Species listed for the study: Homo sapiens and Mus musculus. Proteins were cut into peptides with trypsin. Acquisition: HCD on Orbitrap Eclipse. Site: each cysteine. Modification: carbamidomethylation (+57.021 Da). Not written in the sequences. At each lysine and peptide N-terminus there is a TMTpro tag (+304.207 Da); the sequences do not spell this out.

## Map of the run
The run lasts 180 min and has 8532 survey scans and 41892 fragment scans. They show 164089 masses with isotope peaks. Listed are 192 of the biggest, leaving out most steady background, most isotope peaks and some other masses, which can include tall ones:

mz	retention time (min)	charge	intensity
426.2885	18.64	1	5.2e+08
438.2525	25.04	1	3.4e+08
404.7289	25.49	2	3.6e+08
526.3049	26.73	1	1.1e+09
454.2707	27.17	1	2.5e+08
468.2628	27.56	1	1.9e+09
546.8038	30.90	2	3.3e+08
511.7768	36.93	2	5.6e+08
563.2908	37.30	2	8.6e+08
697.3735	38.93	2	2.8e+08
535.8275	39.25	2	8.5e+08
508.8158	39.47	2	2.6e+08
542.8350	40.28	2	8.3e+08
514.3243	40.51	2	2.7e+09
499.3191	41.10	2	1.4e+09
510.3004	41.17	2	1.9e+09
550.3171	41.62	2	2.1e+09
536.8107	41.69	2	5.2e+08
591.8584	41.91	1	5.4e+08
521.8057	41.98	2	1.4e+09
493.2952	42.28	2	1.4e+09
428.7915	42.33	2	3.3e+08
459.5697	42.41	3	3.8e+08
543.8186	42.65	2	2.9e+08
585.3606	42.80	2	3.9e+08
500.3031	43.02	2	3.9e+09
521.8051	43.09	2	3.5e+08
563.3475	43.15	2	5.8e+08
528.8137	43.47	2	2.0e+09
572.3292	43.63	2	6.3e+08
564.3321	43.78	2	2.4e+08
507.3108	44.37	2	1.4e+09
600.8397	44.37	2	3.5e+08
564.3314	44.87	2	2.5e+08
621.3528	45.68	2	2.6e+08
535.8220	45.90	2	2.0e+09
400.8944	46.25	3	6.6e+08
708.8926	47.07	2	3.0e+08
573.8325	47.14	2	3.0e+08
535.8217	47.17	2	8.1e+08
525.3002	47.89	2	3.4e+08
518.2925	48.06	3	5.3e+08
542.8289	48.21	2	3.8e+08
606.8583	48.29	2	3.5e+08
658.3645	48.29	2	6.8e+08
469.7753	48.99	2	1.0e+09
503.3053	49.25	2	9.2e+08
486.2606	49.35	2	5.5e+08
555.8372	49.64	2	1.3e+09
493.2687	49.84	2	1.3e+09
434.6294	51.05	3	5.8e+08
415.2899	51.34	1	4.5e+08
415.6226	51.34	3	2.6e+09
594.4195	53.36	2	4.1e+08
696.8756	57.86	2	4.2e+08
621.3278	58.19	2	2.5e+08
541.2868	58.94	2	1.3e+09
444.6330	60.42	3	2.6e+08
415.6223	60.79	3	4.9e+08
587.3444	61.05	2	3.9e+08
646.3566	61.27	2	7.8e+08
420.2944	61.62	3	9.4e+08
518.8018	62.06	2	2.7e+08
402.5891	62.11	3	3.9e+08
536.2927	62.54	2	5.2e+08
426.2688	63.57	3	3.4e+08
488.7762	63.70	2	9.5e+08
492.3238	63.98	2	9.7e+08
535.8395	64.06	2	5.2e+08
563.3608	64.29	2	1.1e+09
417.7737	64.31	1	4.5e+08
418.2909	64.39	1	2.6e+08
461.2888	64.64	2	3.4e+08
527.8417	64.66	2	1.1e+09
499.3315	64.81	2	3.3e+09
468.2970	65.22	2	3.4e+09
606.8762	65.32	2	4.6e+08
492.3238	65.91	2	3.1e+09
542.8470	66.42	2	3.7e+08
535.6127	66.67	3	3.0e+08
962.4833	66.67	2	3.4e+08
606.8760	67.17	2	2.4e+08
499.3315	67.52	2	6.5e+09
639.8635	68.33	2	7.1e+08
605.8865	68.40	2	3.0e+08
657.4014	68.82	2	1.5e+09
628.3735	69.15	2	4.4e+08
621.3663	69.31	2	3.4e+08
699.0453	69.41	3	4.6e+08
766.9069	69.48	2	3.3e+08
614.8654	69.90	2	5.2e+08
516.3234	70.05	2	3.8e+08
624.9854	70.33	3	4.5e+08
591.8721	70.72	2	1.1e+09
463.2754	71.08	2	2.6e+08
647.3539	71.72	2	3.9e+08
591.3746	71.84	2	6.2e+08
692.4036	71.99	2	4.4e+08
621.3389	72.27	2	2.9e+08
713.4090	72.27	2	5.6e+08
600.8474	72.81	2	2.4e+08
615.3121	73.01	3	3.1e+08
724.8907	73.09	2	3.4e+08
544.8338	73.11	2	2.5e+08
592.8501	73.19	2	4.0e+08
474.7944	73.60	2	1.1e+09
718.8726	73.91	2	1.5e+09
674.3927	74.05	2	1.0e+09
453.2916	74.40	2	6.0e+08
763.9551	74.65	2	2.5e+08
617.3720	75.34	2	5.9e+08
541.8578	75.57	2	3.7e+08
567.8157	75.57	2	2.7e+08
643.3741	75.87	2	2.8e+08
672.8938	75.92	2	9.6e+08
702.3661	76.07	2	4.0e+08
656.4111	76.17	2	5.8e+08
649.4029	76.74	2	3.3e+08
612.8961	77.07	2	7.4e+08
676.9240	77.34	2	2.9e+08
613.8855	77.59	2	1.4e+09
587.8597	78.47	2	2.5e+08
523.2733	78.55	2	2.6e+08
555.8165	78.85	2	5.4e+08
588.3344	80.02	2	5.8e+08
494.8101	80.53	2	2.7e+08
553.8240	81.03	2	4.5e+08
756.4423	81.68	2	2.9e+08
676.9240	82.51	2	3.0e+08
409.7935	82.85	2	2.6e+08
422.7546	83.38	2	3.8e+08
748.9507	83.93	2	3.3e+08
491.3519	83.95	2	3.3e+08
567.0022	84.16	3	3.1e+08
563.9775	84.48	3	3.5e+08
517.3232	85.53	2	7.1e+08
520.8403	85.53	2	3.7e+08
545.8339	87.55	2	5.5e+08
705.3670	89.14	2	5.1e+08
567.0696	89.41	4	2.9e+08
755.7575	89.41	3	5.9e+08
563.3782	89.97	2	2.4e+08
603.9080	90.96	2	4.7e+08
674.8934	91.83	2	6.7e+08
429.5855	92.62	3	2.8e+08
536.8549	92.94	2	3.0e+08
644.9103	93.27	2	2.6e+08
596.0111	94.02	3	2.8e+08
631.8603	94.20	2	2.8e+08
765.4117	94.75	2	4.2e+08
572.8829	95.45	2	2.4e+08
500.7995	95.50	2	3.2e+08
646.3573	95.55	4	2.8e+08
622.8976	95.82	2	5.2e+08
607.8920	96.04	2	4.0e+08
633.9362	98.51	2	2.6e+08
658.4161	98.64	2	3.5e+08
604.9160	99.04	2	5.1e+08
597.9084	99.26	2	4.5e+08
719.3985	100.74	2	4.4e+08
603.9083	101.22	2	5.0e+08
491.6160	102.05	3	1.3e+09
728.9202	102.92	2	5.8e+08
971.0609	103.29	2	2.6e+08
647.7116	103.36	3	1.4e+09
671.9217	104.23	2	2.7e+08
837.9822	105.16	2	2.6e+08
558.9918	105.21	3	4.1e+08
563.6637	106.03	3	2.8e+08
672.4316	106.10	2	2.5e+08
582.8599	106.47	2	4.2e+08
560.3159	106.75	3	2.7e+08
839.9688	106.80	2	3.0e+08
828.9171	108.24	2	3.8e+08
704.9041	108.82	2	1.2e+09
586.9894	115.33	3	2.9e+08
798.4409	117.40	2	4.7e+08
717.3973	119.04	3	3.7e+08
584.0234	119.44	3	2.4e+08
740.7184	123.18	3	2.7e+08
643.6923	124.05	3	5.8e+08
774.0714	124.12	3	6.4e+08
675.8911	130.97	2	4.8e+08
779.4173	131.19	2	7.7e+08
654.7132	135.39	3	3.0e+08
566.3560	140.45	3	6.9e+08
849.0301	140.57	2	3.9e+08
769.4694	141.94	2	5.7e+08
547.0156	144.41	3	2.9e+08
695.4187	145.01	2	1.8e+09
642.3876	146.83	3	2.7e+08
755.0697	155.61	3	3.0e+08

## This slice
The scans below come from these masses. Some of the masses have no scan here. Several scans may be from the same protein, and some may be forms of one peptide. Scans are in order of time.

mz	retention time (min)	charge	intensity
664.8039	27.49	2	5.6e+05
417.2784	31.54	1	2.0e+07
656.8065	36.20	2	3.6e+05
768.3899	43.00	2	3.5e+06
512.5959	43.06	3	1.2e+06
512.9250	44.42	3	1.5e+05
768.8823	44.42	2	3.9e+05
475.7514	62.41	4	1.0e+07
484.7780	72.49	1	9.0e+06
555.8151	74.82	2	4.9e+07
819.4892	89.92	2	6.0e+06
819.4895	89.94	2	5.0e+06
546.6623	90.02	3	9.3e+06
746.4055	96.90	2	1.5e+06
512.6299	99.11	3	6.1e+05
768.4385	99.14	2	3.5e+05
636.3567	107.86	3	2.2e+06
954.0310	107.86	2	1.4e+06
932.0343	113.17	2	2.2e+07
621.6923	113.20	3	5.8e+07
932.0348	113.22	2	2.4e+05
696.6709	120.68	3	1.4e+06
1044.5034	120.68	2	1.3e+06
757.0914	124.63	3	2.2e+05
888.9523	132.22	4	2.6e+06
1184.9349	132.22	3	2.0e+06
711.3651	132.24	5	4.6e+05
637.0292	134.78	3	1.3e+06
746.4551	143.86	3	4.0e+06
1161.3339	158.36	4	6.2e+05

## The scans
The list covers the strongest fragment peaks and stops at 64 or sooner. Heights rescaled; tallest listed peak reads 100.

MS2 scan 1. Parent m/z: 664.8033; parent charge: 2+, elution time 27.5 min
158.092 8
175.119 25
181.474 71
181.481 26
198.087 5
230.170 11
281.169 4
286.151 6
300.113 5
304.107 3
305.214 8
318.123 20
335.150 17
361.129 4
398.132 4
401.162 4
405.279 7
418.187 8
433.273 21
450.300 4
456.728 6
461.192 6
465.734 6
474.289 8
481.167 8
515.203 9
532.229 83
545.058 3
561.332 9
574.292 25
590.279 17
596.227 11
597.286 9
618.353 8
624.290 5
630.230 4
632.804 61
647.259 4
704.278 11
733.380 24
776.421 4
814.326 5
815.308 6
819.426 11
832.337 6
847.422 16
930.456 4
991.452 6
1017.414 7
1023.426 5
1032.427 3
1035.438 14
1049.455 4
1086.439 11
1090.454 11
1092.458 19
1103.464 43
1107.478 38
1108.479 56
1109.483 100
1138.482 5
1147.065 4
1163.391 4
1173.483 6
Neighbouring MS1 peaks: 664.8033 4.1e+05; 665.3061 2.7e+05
Explained peaks: 158.092 [y1-NH3], 175.119 [y1], 305.214 [intact tag], 318.123 [y2-NH3], 335.150 [y2], 405.279 [a1], 418.187 [y3-CH4SO], 433.273 [b1], 532.229 [y4-CH4SO], 561.332 [b2], 596.227 [y4], 618.353 [b3], 632.804 [prec-CH4SO++], 647.259 [y5-CH4SO], 704.278 [y6-CH4SO], 733.380 [b4], 819.426 [a5], 832.337 [y7-CH4SO], 847.422 [b5], 930.456 [b6-CH4SO]
Leading candidate: QQGDNM(+15.99)CR (prob. 99%)
Source protein: Low-density lipoprotein receptor-related protein 1B (Lrp1b, Q9JI18)

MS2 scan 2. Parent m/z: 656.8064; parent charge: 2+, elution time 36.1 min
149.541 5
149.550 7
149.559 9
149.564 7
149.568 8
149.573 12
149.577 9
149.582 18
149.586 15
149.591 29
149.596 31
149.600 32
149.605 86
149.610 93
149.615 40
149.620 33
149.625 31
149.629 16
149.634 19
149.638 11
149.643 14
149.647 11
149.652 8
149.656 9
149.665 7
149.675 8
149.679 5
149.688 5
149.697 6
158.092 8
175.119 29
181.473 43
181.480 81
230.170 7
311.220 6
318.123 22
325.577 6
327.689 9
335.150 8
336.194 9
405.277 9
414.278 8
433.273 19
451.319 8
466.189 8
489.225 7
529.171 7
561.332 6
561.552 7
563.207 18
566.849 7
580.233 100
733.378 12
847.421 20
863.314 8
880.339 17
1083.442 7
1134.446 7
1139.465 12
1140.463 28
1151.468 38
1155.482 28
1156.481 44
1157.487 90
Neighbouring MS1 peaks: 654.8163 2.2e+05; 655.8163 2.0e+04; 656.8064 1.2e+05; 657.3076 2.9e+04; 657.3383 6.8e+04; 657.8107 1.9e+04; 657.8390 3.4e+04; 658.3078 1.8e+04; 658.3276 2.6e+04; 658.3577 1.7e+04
Compared with scan 1, the neutral mass is about 15.99 Da lighter. Recurring here: scan 1's b1, b2, b4, b5, y1 and y2. Shifted by that mass: that scan's y4 to 580.233.
Explained peaks: 158.092 [y1-NH3], 175.119 [y1], 318.123 [y2-NH3], 335.150 [y2], 405.277 [a1], 433.273 [b1], 466.189 [y3], 561.332 [b2], 563.207 [y4-NH3], 580.233 [y4], 733.378 [b4], 847.421 [b5], 863.314 [y7-NH3], 880.339 [y7]
Leading candidate: QQGDNMCR (prob. 99%)
Source protein: Low-density lipoprotein receptor-related protein 1B (Lrp1b, Q9JI18)

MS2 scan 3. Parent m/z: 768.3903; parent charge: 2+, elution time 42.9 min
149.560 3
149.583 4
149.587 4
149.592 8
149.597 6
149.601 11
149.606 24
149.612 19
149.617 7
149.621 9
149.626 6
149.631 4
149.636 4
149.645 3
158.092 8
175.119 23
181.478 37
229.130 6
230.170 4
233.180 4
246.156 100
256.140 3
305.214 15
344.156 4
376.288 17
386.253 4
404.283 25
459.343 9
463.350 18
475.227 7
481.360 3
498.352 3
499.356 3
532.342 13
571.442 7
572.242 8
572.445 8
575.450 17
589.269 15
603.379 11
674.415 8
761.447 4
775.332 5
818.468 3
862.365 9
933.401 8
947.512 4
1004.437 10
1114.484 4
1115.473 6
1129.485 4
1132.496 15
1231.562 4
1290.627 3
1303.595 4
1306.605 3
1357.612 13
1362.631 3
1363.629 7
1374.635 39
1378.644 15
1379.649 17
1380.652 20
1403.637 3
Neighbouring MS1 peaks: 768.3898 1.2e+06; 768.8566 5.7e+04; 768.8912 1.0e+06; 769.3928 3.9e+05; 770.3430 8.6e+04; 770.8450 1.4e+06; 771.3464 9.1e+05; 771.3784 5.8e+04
Explained peaks: 158.092 [y1-NH3], 175.119 [y1], 229.130 [y2-NH3], 246.156 [y2], 305.214 [intact tag], 344.156 [y3-NH3], 376.288 [a1], 404.283 [b1], 475.227 [y5], 532.342 [b2], 572.242 [y6-NH3], 589.269 [y6], 603.379 [b3], 674.415 [b4], 761.447 [b5], 775.332 [y8], 818.468 [b6], 862.365 [y9], 933.401 [y10], 947.512 [b7], 1004.437 [y11], 1114.484 [y12-H2O], 1115.473 [y12-NH3], 1132.496 [y12], 1290.627 [b11]
Leading candidate: VQAASGENGGDAR (prob. 99%)
Source protein: Oxysterol-binding protein 1 (Osbp, Q3B7Z2)

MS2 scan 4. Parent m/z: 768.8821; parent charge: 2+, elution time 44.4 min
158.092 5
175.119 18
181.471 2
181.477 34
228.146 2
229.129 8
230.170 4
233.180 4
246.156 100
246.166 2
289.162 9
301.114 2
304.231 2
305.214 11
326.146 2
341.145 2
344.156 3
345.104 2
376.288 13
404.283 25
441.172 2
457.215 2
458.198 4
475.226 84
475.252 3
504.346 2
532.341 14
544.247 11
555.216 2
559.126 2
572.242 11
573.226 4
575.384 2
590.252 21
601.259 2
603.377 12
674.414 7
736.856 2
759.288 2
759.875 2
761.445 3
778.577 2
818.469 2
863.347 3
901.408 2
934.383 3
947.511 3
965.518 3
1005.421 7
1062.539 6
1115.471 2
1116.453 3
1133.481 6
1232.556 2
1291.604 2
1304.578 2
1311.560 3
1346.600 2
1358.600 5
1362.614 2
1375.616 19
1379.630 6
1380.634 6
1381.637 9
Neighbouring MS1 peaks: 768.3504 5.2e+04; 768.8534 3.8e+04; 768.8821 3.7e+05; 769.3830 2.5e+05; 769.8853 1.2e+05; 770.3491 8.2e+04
Relative to scan 3, the neutral mass is about 0.98 Da heavier. The peaks in common include scan 3's b3, b4, b5, b6, b7, y1, y2 and y5. Shifted by that mass: that scan's b11 to 1291.604, y6 to 590.252, y9 to 863.347, y10 to 934.383, y11 to 1005.421.
Explained peaks: 158.092 [y1-NH3], 175.119 [y1], 228.146 [y2-H2O], 229.129 [y2-NH3], 246.156 [y2], 301.114 [GGDA internal], 305.214 [intact tag], 344.156 [y3-NH3], 345.104 [N(+0.98)GGD internal], 376.288 [a1], 404.283 [b1], 457.215 [y5-H2O], 458.198 [y5-NH3], 475.226 [y5], 504.346 [a2], 532.341 [b2], 572.242 [y6-H2O], 573.226 [y6-NH3], 575.384 [a3], 590.252 [y6], 603.377 [b3], 674.414 [b4], 759.288 [y8-NH3], 759.875 [prec-H2O++], 761.445 [b5], 818.469 [b6], 863.347 [y9], 934.383 [y10], 947.511 [b7], 1005.421 [y11], 1062.539 [b8], 1115.471 [y12-H2O], 1116.453 [y12-NH3], 1133.481 [y12], 1291.604 [b11]
Leading candidate: VQAASGEN(+0.98)GGDAR (prob. 99%)
Source protein: Oxysterol-binding protein 1 (Osbp, Q3B7Z2)

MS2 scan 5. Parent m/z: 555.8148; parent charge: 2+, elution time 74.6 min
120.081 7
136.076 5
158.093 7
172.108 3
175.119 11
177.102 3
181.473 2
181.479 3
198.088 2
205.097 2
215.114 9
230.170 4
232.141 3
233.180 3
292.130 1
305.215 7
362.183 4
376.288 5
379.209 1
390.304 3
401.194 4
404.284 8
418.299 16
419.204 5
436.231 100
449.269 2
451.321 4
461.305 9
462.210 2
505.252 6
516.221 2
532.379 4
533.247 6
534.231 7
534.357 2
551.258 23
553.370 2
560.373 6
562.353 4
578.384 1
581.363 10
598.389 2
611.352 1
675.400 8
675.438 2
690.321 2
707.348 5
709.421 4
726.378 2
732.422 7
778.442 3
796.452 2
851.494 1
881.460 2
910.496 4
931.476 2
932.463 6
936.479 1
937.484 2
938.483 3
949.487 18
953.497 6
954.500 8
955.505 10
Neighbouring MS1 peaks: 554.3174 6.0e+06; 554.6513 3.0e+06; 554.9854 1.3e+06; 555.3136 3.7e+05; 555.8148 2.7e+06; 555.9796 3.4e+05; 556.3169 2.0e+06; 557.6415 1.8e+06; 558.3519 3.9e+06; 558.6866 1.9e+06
Explained peaks: 120.081 [Imm-F], 158.093 [y1-NH3], 175.119 [y1], 177.102 [GF-CO internal], 205.097 [GF internal], 215.114 [y2-NH3], 232.141 [y2], 305.215 [intact tag], 362.183 [y3-NH3], 376.288 [a1], 379.209 [y3], 404.284 [b1], 419.204 [y4-NH3], 436.231 [y4], 461.305 [b2], 532.379 [a3], 534.231 [y5-NH3], 551.258 [y5], 560.373 [b3], 675.400 [b4], 690.321 [y7-NH3], 707.348 [y7], 732.422 [b5]
Leading candidate: VGVN(+0.98)GFGR (prob. 99%)
Source protein: Glyceraldehyde-3-phosphate dehydrogenase (Gapdh, P16858)

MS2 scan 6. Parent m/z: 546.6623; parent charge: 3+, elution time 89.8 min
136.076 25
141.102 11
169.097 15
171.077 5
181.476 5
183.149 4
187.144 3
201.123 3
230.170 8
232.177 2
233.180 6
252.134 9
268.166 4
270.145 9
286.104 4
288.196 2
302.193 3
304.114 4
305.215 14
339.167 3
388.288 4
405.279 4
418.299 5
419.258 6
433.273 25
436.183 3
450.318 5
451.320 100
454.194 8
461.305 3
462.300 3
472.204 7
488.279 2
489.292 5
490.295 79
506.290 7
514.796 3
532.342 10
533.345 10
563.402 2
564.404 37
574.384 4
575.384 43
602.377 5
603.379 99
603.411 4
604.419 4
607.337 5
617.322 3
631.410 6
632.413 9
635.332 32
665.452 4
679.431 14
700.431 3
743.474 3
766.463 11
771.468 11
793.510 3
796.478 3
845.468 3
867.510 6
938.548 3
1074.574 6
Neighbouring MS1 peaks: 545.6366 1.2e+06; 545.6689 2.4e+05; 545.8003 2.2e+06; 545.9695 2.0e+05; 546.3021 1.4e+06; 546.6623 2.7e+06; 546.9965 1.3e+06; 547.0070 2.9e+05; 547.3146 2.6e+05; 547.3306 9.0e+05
Explained peaks: 141.102 [PA-CO internal], 169.097 [PA internal], 252.134 [PAT-H2O internal], 268.166 [GLP internal], 270.145 [PAT internal], 286.104 [TSD-H2O internal], 304.114 [TSD internal], 305.215 [intact tag], 405.279 [a1], 433.273 [b1], 451.320 [y1], 462.300 [a2], 472.204 [PATSD internal], 490.295 [b2], 564.404 [y2], 575.384 [a3], 603.379 [b3], 679.431 [y3], 700.431 [b4], 743.474 [a5], 766.463 [y4], 771.468 [b5], 867.510 [y5], 938.548 [y6], 1074.574 [b8]
Leading candidate: QGLPATSDIK (prob. 99%)
Source protein: Phospholipid-transporting ATPase IA (Atp8a1, P70704)

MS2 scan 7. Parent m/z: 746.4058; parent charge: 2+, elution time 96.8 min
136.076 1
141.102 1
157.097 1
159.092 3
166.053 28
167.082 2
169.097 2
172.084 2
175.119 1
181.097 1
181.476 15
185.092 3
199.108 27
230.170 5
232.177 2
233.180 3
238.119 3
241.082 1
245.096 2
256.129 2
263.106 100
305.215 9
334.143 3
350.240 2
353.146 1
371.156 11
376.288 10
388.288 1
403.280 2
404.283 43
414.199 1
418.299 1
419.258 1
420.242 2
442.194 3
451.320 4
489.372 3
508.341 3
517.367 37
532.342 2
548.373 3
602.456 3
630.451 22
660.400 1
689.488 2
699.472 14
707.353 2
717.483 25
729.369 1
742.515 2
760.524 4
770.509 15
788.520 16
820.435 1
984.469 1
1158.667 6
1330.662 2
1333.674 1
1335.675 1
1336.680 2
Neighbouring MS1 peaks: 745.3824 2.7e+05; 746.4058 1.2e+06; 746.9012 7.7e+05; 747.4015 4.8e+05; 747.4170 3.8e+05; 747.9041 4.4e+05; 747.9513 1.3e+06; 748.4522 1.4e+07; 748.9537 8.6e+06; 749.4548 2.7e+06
Explained peaks: 141.102 [AP-CO internal], 157.097 [PS-CO internal], 166.053 [y1], 167.082 [PS-H2O internal], 169.097 [AP internal], 185.092 [PS internal], 199.108 [y2-CH4SO], 238.119 [SAP-H2O internal], 245.096 [y2-H2O], 256.129 [SAP internal], 263.106 [y2], 305.215 [intact tag], 334.143 [y3], 371.156 [PSAD internal], 376.288 [a1], 404.283 [b1], 442.194 [PSADA internal], 489.372 [a2], 517.367 [b2], 602.456 [a3], 630.451 [b3], 689.488 [a4], 699.472 [b4-H2O], 717.483 [b4], 760.524 [a5], 770.509 [b5-H2O], 788.520 [b5], 1158.667 [b9]
Leading candidate: VIISAPSADAPM(+15.99) (prob. 98%)
Source protein: Glyceraldehyde-3-phosphate dehydrogenase (Gapdh, P16858)

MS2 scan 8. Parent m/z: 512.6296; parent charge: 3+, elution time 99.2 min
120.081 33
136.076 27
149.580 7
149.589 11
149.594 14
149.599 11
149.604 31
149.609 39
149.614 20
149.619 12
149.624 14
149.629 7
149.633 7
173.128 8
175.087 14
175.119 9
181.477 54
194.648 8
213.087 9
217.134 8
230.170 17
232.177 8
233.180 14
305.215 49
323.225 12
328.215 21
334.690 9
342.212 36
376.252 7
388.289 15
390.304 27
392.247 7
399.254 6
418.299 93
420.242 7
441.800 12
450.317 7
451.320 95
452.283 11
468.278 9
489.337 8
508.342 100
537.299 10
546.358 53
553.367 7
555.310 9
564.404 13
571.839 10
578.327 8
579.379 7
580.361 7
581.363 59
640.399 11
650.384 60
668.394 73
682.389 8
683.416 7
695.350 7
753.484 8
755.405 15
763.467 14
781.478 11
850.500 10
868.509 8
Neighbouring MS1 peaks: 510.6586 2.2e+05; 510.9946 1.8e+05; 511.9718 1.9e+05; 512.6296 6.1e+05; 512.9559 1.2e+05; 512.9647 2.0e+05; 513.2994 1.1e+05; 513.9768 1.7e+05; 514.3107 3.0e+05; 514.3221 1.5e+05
Explained peaks: 136.076 [Imm-Y], 305.215 [intact tag], 334.690 [y3++], 390.304 [a1], 418.299 [b1], 451.320 [y1], 508.342 [y2], 553.367 [a2], 581.363 [b2], 640.399 [a3], 650.384 [b3-H2O], 668.394 [b3], 753.484 [a4], 755.405 [y4], 763.467 [b4-H2O], 781.478 [b4], 850.500 [b5-H2O], 868.509 [b5]
Leading candidate: IYSLSCGK (prob. 99%)
Source protein: Nucleolar protein 10 (Nol10, Q5RJG1)

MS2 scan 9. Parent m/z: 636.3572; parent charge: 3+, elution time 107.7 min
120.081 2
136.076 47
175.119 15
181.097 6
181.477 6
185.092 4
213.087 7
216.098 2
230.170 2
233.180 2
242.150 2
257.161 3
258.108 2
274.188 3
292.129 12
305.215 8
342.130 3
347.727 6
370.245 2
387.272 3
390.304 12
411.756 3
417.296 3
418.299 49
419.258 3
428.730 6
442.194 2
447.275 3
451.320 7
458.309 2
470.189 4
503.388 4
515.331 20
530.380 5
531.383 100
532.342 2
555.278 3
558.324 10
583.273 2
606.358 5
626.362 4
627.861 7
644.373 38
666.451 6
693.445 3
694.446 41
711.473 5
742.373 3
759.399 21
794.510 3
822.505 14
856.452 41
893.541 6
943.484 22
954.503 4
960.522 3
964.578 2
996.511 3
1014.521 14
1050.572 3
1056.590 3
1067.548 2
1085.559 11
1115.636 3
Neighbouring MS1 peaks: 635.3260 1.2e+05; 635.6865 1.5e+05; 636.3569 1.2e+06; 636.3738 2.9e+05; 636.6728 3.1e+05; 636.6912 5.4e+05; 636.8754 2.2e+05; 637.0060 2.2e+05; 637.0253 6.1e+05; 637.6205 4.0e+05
Explained peaks: 136.076 [Imm-Y], 175.119 [y1], 185.092 [SP internal], 213.087 [PD internal], 242.150 [GAL internal], 257.161 [y2-NH3], 258.108 [EGA internal], 274.188 [y2], 292.129 [YQ internal], 305.215 [intact tag], 342.130 [PDE internal], 370.245 [y3-NH3], 387.272 [y3], 390.304 [a1], 418.299 [b1], 428.730 [y8++], 458.309 [y4], 470.189 [PDEGA internal], 503.388 [a2], 515.331 [y5], 531.383 [b2], 583.273 [PDEGAL internal], 626.362 [y6-H2O], 644.373 [y6], 666.451 [a3], 694.446 [b3], 742.373 [y7-NH3], 759.399 [y7], 794.510 [a4], 822.505 [b4], 856.452 [y8], 893.541 [b5], 943.484 [y9], 964.578 [b6], 996.511 [y10-H2O], 1014.521 [y10], 1067.548 [y11-H2O], 1085.559 [y11]
Leading candidate: IIYQAASPDEGALVR (prob. 99%)
Source protein: Phospholipid-transporting ATPase IA (Atp8a1, P70704)

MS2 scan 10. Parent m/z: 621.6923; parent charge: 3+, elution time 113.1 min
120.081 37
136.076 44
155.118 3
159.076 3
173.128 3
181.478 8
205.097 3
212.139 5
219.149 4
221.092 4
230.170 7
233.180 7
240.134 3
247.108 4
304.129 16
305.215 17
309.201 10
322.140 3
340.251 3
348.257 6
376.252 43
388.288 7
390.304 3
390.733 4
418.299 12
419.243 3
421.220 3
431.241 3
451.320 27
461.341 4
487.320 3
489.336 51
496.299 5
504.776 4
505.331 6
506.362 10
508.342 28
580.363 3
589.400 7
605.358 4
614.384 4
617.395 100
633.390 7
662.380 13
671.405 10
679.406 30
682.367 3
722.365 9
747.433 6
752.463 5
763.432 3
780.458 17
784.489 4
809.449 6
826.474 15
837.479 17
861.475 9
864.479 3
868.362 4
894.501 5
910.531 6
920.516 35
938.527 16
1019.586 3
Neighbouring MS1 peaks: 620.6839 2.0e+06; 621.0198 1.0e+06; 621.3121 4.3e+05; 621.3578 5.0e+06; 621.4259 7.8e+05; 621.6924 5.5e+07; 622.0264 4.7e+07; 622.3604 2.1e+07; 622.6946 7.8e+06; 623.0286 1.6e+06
Explained peaks: 120.081 [Imm-F], 136.076 [Imm-Y], 159.076 [GT internal], 205.097 [FG internal], 221.092 [YG internal], 304.129 [YGT-H2O internal], 305.215 [intact tag], 322.140 [YGT internal], 348.257 [a1], 376.252 [b1], 451.320 [y1], 461.341 [a2], 489.336 [b2], 508.342 [y2], 589.400 [a3], 605.358 [y3-NH3], 617.395 [b3], 662.380 [y4-NH3], 679.406 [y4], 752.463 [a4], 763.432 [b4-NH3], 780.458 [b4], 809.449 [y5-NH3], 826.474 [y5], 837.479 [b5], 910.531 [a6], 920.516 [b6-H2O], 938.527 [b6], 1019.586 [b7-H2O]
Leading candidate: ALQYGTVFGNGK (prob. 99%)
Source protein: Phospholipid-transporting ATPase IA (Atp8a1, P70704)

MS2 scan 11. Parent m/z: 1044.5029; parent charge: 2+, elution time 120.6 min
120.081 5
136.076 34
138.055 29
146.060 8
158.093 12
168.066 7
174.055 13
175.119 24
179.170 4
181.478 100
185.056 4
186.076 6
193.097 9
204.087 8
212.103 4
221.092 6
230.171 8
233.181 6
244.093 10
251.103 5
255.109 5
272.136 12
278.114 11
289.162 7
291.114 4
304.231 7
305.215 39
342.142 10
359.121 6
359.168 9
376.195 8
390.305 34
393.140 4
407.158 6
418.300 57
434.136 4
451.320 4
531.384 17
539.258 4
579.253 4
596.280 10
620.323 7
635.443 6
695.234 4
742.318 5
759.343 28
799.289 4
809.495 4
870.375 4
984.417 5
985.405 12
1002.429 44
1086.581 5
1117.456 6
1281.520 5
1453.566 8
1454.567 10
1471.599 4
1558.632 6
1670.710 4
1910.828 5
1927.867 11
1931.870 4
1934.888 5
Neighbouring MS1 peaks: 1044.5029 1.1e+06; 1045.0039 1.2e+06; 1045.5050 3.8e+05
Explained peaks: 136.076 [Imm-Y], 158.093 [y1-NH3], 175.119 [y1], 193.097 [YG-CO internal], 221.092 [YG internal], 244.093 [NE internal], 251.103 [YS internal], 272.136 [y2-NH3], 278.114 [SW(+3.99) internal], 289.162 [y2], 305.215 [intact tag], 359.121 [DNE internal], 359.168 [y3-NH3], 376.195 [y3], 390.305 [a1], 393.140 [YDN internal], 407.158 [NEY internal], 418.300 [b1], 531.384 [b2], 539.258 [y4], 579.253 [y5-NH3], 596.280 [y5], 742.318 [y6-NH3], 759.343 [y6], 870.375 [y7-H2O], 984.417 [y8-H2O], 985.405 [y8-NH3], 1002.429 [y8], 1086.581 [b6], 1117.456 [y9], 1453.566 [y11-NH3], 1454.567 [y11-NH3 M+1], 1670.710 [y13]
Leading candidate: LISW(+3.99)YDNEYGYSNR (prob. 85%) or none of these (prob. 15%)
Source protein: Glyceraldehyde-3-phosphate dehydrogenase (Gapdh, P16858)

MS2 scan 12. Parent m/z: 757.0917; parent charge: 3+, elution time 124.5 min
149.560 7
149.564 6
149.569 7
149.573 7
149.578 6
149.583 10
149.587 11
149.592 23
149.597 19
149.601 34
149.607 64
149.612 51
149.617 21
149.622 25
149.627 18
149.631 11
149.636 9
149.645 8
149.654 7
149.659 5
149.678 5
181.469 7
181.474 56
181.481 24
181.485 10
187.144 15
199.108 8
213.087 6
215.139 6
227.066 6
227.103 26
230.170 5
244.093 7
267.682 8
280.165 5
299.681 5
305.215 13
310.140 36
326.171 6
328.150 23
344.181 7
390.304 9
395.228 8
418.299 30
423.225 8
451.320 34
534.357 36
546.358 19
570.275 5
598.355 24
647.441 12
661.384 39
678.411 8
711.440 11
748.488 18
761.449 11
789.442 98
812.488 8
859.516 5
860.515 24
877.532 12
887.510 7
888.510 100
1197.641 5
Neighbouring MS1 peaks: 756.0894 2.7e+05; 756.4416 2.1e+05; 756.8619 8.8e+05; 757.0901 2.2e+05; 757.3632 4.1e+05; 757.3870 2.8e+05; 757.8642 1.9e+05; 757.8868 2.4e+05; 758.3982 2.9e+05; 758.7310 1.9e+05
Explained peaks: 267.682 [y2-CH4SO++], 299.681 [y2++], 305.215 [intact tag], 310.140 [PET-H2O internal], 326.171 [VPE internal], 328.150 [PET internal], 344.181 [ETI internal], 390.304 [a1], 418.299 [b1], 451.320 [y1], 534.357 [y2-CH4SO], 546.358 [b2], 570.275 [PETIE internal], 598.355 [y2], 647.441 [y3-CH4SO], 661.384 [b3], 711.440 [y3], 748.488 [y4-CH4SO], 761.449 [a4], 789.442 [b4], 812.488 [y4], 860.515 [a5], 877.532 [y5-CH4SO], 888.510 [b5], 1197.641 [b8-H2O]
Leading candidate: LQDQVPETIETLM(+15.99)K (prob. 99%)
Source protein: Phospholipid-transporting ATPase IA (Atp8a1, P70704)

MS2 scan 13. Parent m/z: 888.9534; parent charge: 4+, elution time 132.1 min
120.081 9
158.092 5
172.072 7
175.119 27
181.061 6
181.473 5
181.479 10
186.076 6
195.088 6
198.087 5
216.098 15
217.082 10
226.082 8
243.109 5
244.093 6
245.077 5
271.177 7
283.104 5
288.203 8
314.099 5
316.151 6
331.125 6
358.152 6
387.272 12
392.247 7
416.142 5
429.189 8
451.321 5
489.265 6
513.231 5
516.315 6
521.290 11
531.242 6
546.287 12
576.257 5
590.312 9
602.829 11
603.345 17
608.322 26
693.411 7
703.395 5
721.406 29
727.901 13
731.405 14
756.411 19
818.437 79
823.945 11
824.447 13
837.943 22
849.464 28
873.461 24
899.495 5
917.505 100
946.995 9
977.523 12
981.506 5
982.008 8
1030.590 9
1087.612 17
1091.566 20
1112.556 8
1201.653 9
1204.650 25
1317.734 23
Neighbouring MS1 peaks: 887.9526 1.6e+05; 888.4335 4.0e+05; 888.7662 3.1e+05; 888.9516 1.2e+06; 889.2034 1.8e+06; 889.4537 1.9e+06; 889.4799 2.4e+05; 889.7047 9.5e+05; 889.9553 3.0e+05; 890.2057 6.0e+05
Explained peaks: 120.081 [Imm-F], 158.092 [y1-NH3], 172.072 [NG internal], 175.119 [y1], 195.088 [HG internal], 198.087 [SQ-H2O internal], 216.098 [SQ internal], 217.082 [ES internal], 243.109 [QN internal], 244.093 [QD internal], 245.077 [DE internal], 271.177 [y2-NH3], 288.203 [y2], 316.151 [SEV internal], 331.125 [SQD internal], 358.152 [HGY internal], 387.272 [y3], 392.247 [b1], 416.142 [DENG internal], 429.189 [HGYA internal], 516.315 [y4], 521.290 [b2], 590.312 [b3-H2O], 603.345 [y5], 608.322 [b3], 693.411 [a4], 703.395 [b4-H2O], 721.406 [b4], 727.901 [b10++], 731.405 [y6], 756.411 [b11++], 818.437 [y7], 837.943 [b12++], 849.464 [b5], 873.461 [b13++], 899.495 [y8-H2O], 917.505 [y8], 946.995 [b14++], 977.523 [b6], 981.506 [b15-H2O++], 982.008 [b15-NH3++], 1030.590 [y9], 1087.612 [y10], 1091.566 [b7], 1201.653 [y11], 1204.650 [b8], 1317.734 [b9]
Leading candidate: SESLQQNLLHGYAFSQDENGIVSQSEVIR (prob. 99%)
Source protein: Phospholipid-transporting ATPase IA (Atp8a1, P70704)

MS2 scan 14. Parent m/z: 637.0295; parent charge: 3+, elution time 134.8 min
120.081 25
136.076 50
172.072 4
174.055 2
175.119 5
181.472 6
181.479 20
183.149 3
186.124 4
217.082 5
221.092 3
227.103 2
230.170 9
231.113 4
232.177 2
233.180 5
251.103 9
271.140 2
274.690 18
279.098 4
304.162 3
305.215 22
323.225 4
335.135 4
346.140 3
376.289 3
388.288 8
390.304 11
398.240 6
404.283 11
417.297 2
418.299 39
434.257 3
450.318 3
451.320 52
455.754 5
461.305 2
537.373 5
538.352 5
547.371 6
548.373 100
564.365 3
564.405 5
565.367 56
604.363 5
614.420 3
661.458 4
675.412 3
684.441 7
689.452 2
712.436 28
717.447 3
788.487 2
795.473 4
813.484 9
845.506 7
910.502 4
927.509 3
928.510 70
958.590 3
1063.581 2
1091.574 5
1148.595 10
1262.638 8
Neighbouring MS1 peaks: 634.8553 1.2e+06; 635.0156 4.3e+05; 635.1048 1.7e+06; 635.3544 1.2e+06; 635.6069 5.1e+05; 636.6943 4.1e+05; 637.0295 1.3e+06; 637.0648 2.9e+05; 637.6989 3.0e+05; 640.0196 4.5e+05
Explained peaks: 120.081 [Imm-F], 136.076 [Imm-Y], 172.072 [GN internal], 217.082 [TD internal], 221.092 [YG internal], 251.103 [DY-CO internal], 271.140 [GNV internal], 274.690 [y2++], 279.098 [DY internal], 305.215 [intact tag], 335.135 [YGN internal], 390.304 [a1], 418.299 [b1], 451.320 [y1], 537.373 [a2], 548.373 [y2], 565.367 [b2], 684.441 [a3], 712.436 [b3], 795.473 [b4-H2O], 813.484 [b4], 910.502 [b5-H2O], 928.510 [b5], 1063.581 [a6], 1091.574 [b6], 1148.595 [b7], 1262.638 [b8]
Leading candidate: LFFTDYGNVPK (prob. 99%)
Source protein: Low-density lipoprotein receptor-related protein 1B (Lrp1b, Q9JI18)

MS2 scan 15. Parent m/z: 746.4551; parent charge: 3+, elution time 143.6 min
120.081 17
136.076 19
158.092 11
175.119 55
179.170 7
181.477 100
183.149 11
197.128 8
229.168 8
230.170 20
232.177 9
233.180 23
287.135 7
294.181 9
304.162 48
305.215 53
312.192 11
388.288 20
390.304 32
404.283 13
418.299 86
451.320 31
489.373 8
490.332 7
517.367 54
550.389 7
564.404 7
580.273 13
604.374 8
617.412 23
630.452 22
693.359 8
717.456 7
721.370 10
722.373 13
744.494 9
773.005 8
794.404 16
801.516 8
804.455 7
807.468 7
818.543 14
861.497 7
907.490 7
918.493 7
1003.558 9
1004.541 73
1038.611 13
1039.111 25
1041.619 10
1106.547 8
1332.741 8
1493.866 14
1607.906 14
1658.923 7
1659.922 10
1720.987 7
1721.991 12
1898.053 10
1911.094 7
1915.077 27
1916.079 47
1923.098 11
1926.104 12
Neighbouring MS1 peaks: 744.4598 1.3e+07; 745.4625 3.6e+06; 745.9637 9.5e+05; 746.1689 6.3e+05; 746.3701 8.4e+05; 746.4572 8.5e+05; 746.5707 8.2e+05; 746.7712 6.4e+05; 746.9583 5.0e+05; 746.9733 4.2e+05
Explained peaks: 120.081 [Imm-F], 158.092 [y1-NH3], 175.119 [y1], 287.135 [y2-NH3], 294.181 [PIT-H2O internal], 304.162 [y2], 305.215 [intact tag], 312.192 [PIT internal], 390.304 [a1], 418.299 [b1], 489.373 [a2], 490.332 [GK internal], 517.367 [b2], 580.273 [y4], 604.374 [NGK internal], 617.412 [b6++], 630.452 [b3], 693.359 [y5], 717.456 [INGK internal], 744.494 [b4], 773.005 [b9++], 794.404 [y6], 801.516 [b5], 804.455 [y11++], 907.490 [y7], 1004.541 [y8], 1493.866 [y10], 1607.906 [y11], 1720.987 [y12], 1721.991 [y12 M+1]
Leading candidate: LVINGKPITIFQ(+0.98)ER (prob. 99%)
Source protein: Glyceraldehyde-3-phosphate dehydrogenase (Gapdh, P16858)

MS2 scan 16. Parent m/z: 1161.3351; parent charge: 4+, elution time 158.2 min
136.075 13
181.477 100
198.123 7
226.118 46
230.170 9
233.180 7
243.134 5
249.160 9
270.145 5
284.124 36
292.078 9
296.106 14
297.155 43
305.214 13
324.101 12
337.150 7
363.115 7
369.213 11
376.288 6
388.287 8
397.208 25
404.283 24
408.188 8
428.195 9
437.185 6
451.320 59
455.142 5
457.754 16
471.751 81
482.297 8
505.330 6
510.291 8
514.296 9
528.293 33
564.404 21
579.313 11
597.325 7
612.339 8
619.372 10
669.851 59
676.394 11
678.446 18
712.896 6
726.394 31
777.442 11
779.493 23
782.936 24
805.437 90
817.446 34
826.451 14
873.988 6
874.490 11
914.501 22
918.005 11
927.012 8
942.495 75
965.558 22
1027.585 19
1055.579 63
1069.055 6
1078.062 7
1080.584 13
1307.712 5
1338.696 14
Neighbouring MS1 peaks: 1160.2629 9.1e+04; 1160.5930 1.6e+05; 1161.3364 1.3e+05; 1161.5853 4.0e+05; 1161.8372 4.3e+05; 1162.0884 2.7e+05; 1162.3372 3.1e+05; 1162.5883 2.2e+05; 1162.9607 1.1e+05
Explained peaks: 136.075 [Imm-Y], 198.123 [PQ-CO internal], 226.118 [PQ internal], 243.134 [IE internal], 284.124 [PAD internal], 292.078 [MC internal], 296.106 [CY-CO internal], 297.155 [PQA internal], 305.214 [intact tag], 324.101 [CY internal], 363.115 [AMC internal], 376.288 [a1], 397.208 [LPAD internal], 404.283 [b1], 428.195 [PQAM internal], 437.185 [CYI internal], 451.320 [y1], 455.142 [MCY internal], 471.751 [b6++], 505.330 [b2], 510.291 [PADLI internal], 528.293 [b7++], 564.404 [y2], 597.325 [PADLIS internal], 612.339 [b9++], 619.372 [b3], 669.851 [b10++], 676.394 [b4], 678.446 [y3], 726.394 [b11++], 777.442 [a5], 779.493 [y4], 782.936 [b12++], 805.437 [b5], 817.446 [b13-H2O++], 826.451 [b13++], 873.988 [b14-H2O++], 874.490 [b14-H2O++ M+1], 914.501 [a6], 942.495 [b6], 965.558 [y6], 1027.585 [a7], 1055.579 [b7], 1069.055 [b18-H2O++], 1078.062 [b18++], 1080.584 [y7], 1307.712 [y9], 1338.696 [b10]
Leading candidate: VTNGEHLPADLISLSSSEPQAMCYIETSNLDGETNLK (prob. 50%) or VTNGEHLPADLLSLSSSEPQAMCYIETSNLDGETNLK (prob. 50%)
The I/L forms fit the peaks equally well.
Source protein: Phospholipid-transporting ATPase IA (Atp8a1, P70704)

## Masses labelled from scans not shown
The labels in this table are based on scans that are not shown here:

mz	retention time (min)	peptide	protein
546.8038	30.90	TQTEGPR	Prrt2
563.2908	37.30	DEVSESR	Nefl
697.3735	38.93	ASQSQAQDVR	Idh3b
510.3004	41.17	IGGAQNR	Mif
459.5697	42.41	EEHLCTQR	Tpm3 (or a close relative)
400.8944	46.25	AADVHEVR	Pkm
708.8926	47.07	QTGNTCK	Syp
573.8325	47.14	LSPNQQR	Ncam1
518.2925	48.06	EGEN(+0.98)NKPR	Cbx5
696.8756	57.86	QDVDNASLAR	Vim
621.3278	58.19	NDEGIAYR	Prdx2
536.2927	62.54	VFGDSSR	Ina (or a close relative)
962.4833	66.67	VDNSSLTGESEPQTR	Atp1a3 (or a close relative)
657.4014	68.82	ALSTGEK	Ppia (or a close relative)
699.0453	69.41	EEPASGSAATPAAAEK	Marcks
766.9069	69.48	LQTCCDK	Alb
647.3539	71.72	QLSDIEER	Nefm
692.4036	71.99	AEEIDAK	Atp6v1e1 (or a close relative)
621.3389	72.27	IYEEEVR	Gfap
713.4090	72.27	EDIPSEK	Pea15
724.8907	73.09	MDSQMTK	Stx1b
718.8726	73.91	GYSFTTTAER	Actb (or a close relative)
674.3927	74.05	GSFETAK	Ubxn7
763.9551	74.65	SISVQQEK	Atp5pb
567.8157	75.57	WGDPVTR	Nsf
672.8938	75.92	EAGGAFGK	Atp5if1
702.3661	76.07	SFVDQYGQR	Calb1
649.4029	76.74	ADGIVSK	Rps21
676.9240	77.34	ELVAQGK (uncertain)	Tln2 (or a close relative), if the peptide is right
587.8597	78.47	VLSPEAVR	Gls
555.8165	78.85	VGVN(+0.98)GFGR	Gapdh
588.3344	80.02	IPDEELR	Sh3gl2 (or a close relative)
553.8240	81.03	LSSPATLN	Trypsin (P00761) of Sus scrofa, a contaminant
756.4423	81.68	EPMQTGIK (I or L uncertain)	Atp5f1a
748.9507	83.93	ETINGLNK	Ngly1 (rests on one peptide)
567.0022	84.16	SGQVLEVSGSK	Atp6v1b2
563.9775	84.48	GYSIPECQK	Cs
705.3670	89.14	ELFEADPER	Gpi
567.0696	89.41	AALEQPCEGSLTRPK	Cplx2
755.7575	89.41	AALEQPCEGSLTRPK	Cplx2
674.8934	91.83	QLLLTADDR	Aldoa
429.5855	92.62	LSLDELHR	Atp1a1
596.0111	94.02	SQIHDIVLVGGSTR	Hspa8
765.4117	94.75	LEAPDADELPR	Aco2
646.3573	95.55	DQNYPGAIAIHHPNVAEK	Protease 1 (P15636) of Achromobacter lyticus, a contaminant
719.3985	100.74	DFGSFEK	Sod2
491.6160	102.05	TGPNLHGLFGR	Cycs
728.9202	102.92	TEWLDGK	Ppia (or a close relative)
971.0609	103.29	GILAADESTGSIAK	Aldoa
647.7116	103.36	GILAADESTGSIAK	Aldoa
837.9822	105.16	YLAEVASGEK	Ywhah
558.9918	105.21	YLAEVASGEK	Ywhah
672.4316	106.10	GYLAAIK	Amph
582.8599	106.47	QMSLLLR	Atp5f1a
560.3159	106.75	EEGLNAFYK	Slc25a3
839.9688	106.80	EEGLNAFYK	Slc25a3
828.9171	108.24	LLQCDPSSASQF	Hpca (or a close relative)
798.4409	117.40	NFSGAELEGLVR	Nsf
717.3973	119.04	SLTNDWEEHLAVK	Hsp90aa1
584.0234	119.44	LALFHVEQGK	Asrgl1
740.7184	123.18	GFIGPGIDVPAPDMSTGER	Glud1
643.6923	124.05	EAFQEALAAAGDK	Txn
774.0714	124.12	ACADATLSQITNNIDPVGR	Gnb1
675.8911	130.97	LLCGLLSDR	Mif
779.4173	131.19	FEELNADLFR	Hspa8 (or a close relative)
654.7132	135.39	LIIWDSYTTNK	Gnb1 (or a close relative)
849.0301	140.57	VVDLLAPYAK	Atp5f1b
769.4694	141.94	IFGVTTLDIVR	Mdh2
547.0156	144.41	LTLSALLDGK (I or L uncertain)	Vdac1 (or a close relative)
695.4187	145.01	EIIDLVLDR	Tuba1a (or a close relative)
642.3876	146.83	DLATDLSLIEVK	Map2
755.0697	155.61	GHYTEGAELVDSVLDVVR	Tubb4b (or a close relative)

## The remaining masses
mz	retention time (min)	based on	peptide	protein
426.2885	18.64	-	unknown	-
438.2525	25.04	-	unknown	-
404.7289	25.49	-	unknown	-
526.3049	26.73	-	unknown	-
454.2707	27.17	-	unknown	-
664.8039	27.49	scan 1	QQGDNM(+15.99)CR	Lrp1b
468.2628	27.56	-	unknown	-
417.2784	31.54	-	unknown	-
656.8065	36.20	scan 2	QQGDNMCR	Lrp1b
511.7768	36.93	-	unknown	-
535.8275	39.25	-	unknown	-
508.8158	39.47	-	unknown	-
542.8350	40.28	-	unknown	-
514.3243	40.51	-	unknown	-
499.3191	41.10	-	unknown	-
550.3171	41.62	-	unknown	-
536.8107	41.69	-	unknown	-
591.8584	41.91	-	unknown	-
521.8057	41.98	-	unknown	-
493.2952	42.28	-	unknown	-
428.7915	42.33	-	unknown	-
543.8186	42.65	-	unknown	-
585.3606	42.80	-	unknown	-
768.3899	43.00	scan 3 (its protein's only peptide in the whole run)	VQAASGENGGDAR	Osbp (rests on one peptide)
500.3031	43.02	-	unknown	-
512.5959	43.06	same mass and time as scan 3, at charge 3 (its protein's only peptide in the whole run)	VQAASGENGGDAR	Osbp (rests on one peptide)
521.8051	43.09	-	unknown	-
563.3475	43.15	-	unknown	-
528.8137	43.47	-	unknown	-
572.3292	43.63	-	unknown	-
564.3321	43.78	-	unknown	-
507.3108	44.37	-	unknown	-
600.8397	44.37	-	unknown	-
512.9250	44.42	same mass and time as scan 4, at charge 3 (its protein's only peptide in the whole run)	VQAASGEN(+0.98)GGDAR	Osbp (rests on one peptide)
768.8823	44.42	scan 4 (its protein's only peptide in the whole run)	VQAASGEN(+0.98)GGDAR	Osbp (rests on one peptide)
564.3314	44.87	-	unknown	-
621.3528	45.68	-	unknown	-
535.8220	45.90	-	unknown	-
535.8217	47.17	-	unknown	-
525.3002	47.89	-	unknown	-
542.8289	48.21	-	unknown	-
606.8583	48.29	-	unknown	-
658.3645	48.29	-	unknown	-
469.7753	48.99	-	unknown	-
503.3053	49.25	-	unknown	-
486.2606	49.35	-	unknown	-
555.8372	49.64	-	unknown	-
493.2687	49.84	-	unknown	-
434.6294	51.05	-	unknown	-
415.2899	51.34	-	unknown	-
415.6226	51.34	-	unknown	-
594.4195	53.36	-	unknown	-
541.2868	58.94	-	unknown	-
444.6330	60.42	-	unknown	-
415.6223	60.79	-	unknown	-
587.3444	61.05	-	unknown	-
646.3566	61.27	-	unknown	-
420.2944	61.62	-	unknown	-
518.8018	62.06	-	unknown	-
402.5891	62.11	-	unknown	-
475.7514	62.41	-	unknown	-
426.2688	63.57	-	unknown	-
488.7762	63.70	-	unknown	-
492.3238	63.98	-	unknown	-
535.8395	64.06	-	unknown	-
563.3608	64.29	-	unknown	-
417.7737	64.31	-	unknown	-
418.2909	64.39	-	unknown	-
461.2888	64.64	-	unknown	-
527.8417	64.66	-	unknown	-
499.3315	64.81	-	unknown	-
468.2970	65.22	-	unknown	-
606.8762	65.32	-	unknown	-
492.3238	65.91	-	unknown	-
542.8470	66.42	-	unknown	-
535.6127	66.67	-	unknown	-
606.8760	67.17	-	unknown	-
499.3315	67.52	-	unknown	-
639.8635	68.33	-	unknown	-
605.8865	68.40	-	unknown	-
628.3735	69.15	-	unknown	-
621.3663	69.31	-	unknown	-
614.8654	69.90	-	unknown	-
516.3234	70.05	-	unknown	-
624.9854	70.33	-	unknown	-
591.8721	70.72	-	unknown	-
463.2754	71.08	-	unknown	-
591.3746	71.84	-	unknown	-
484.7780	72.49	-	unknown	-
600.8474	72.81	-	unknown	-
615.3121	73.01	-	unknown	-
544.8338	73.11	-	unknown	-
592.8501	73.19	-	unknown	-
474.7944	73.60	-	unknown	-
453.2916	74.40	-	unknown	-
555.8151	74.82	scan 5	VGVN(+0.98)GFGR	Gapdh
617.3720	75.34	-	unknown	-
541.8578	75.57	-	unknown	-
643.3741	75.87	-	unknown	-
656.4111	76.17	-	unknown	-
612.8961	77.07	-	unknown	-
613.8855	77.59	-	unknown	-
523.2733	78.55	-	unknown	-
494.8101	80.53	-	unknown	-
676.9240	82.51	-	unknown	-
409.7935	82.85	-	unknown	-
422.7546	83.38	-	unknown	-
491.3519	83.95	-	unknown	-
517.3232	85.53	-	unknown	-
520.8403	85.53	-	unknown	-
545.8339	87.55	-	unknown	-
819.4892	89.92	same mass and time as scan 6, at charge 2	QGLPATSDIK	Atp8a1
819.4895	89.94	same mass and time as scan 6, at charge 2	QGLPATSDIK	Atp8a1
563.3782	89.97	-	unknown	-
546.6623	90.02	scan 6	QGLPATSDIK	Atp8a1
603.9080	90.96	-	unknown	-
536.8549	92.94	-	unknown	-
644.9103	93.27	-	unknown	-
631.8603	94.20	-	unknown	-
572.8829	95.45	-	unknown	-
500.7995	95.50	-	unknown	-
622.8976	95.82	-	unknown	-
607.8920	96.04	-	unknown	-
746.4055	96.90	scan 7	VIISAPSADAPM(+15.99)	Gapdh
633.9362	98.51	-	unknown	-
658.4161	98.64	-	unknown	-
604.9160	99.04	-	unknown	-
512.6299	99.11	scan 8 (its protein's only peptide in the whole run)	IYSLSCGK	Nol10 (rests on one peptide)
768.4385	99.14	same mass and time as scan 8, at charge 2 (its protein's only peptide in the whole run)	IYSLSCGK	Nol10 (rests on one peptide)
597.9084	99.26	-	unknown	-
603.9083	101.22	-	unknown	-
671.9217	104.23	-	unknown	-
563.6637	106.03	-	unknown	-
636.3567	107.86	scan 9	IIYQAASPDEGALVR	Atp8a1
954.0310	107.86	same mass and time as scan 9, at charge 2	IIYQAASPDEGALVR	Atp8a1
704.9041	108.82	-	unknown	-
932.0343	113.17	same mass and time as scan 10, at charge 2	ALQYGTVFGNGK	Atp8a1
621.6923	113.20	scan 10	ALQYGTVFGNGK	Atp8a1
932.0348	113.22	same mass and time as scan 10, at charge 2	ALQYGTVFGNGK	Atp8a1
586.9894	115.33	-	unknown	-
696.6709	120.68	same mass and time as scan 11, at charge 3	LISW(+3.99)YDNEYGYSNR	Gapdh
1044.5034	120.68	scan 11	LISW(+3.99)YDNEYGYSNR	Gapdh
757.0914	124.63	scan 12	LQDQVPETIETLM(+15.99)K	Atp8a1
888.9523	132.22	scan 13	SESLQQNLLHGYAFSQDENGIVSQSEVIR	Atp8a1
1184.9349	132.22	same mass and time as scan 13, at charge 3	SESLQQNLLHGYAFSQDENGIVSQSEVIR	Atp8a1
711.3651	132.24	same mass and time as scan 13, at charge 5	SESLQQNLLHGYAFSQDENGIVSQSEVIR	Atp8a1
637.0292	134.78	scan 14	LFFTDYGNVPK	Lrp1b
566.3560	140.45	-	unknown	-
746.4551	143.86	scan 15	LVINGKPITIFQ(+0.98)ER	Gapdh
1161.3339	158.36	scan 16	VTNGEHLPADLISLSSSEPQAMCYIETSNLDGETNLK (I or L uncertain)	Atp8a1

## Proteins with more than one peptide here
- Scans 1, 2 and 14: 2 peptides of Low-density lipoprotein receptor-related protein 1B (Lrp1b, Q9JI18). These scans cover residues 340-350 and 792-799 of its 4599 residues.
- Scans 5, 7, 11 and 15: 4 peptides of Glyceraldehyde-3-phosphate dehydrogenase (Gapdh, P16858). These scans cover residues 4-11, 65-78, 117-128 and 308-321 of its 333 residues.
- Scans 6, 9, 10, 12, 13 and 16: 6 peptides of Phospholipid-transporting ATPase IA (Atp8a1, P70704). These scans cover residues 159-195, 198-207, 499-513, 663-676, 962-973 and 1124-1152 of its 1164 residues.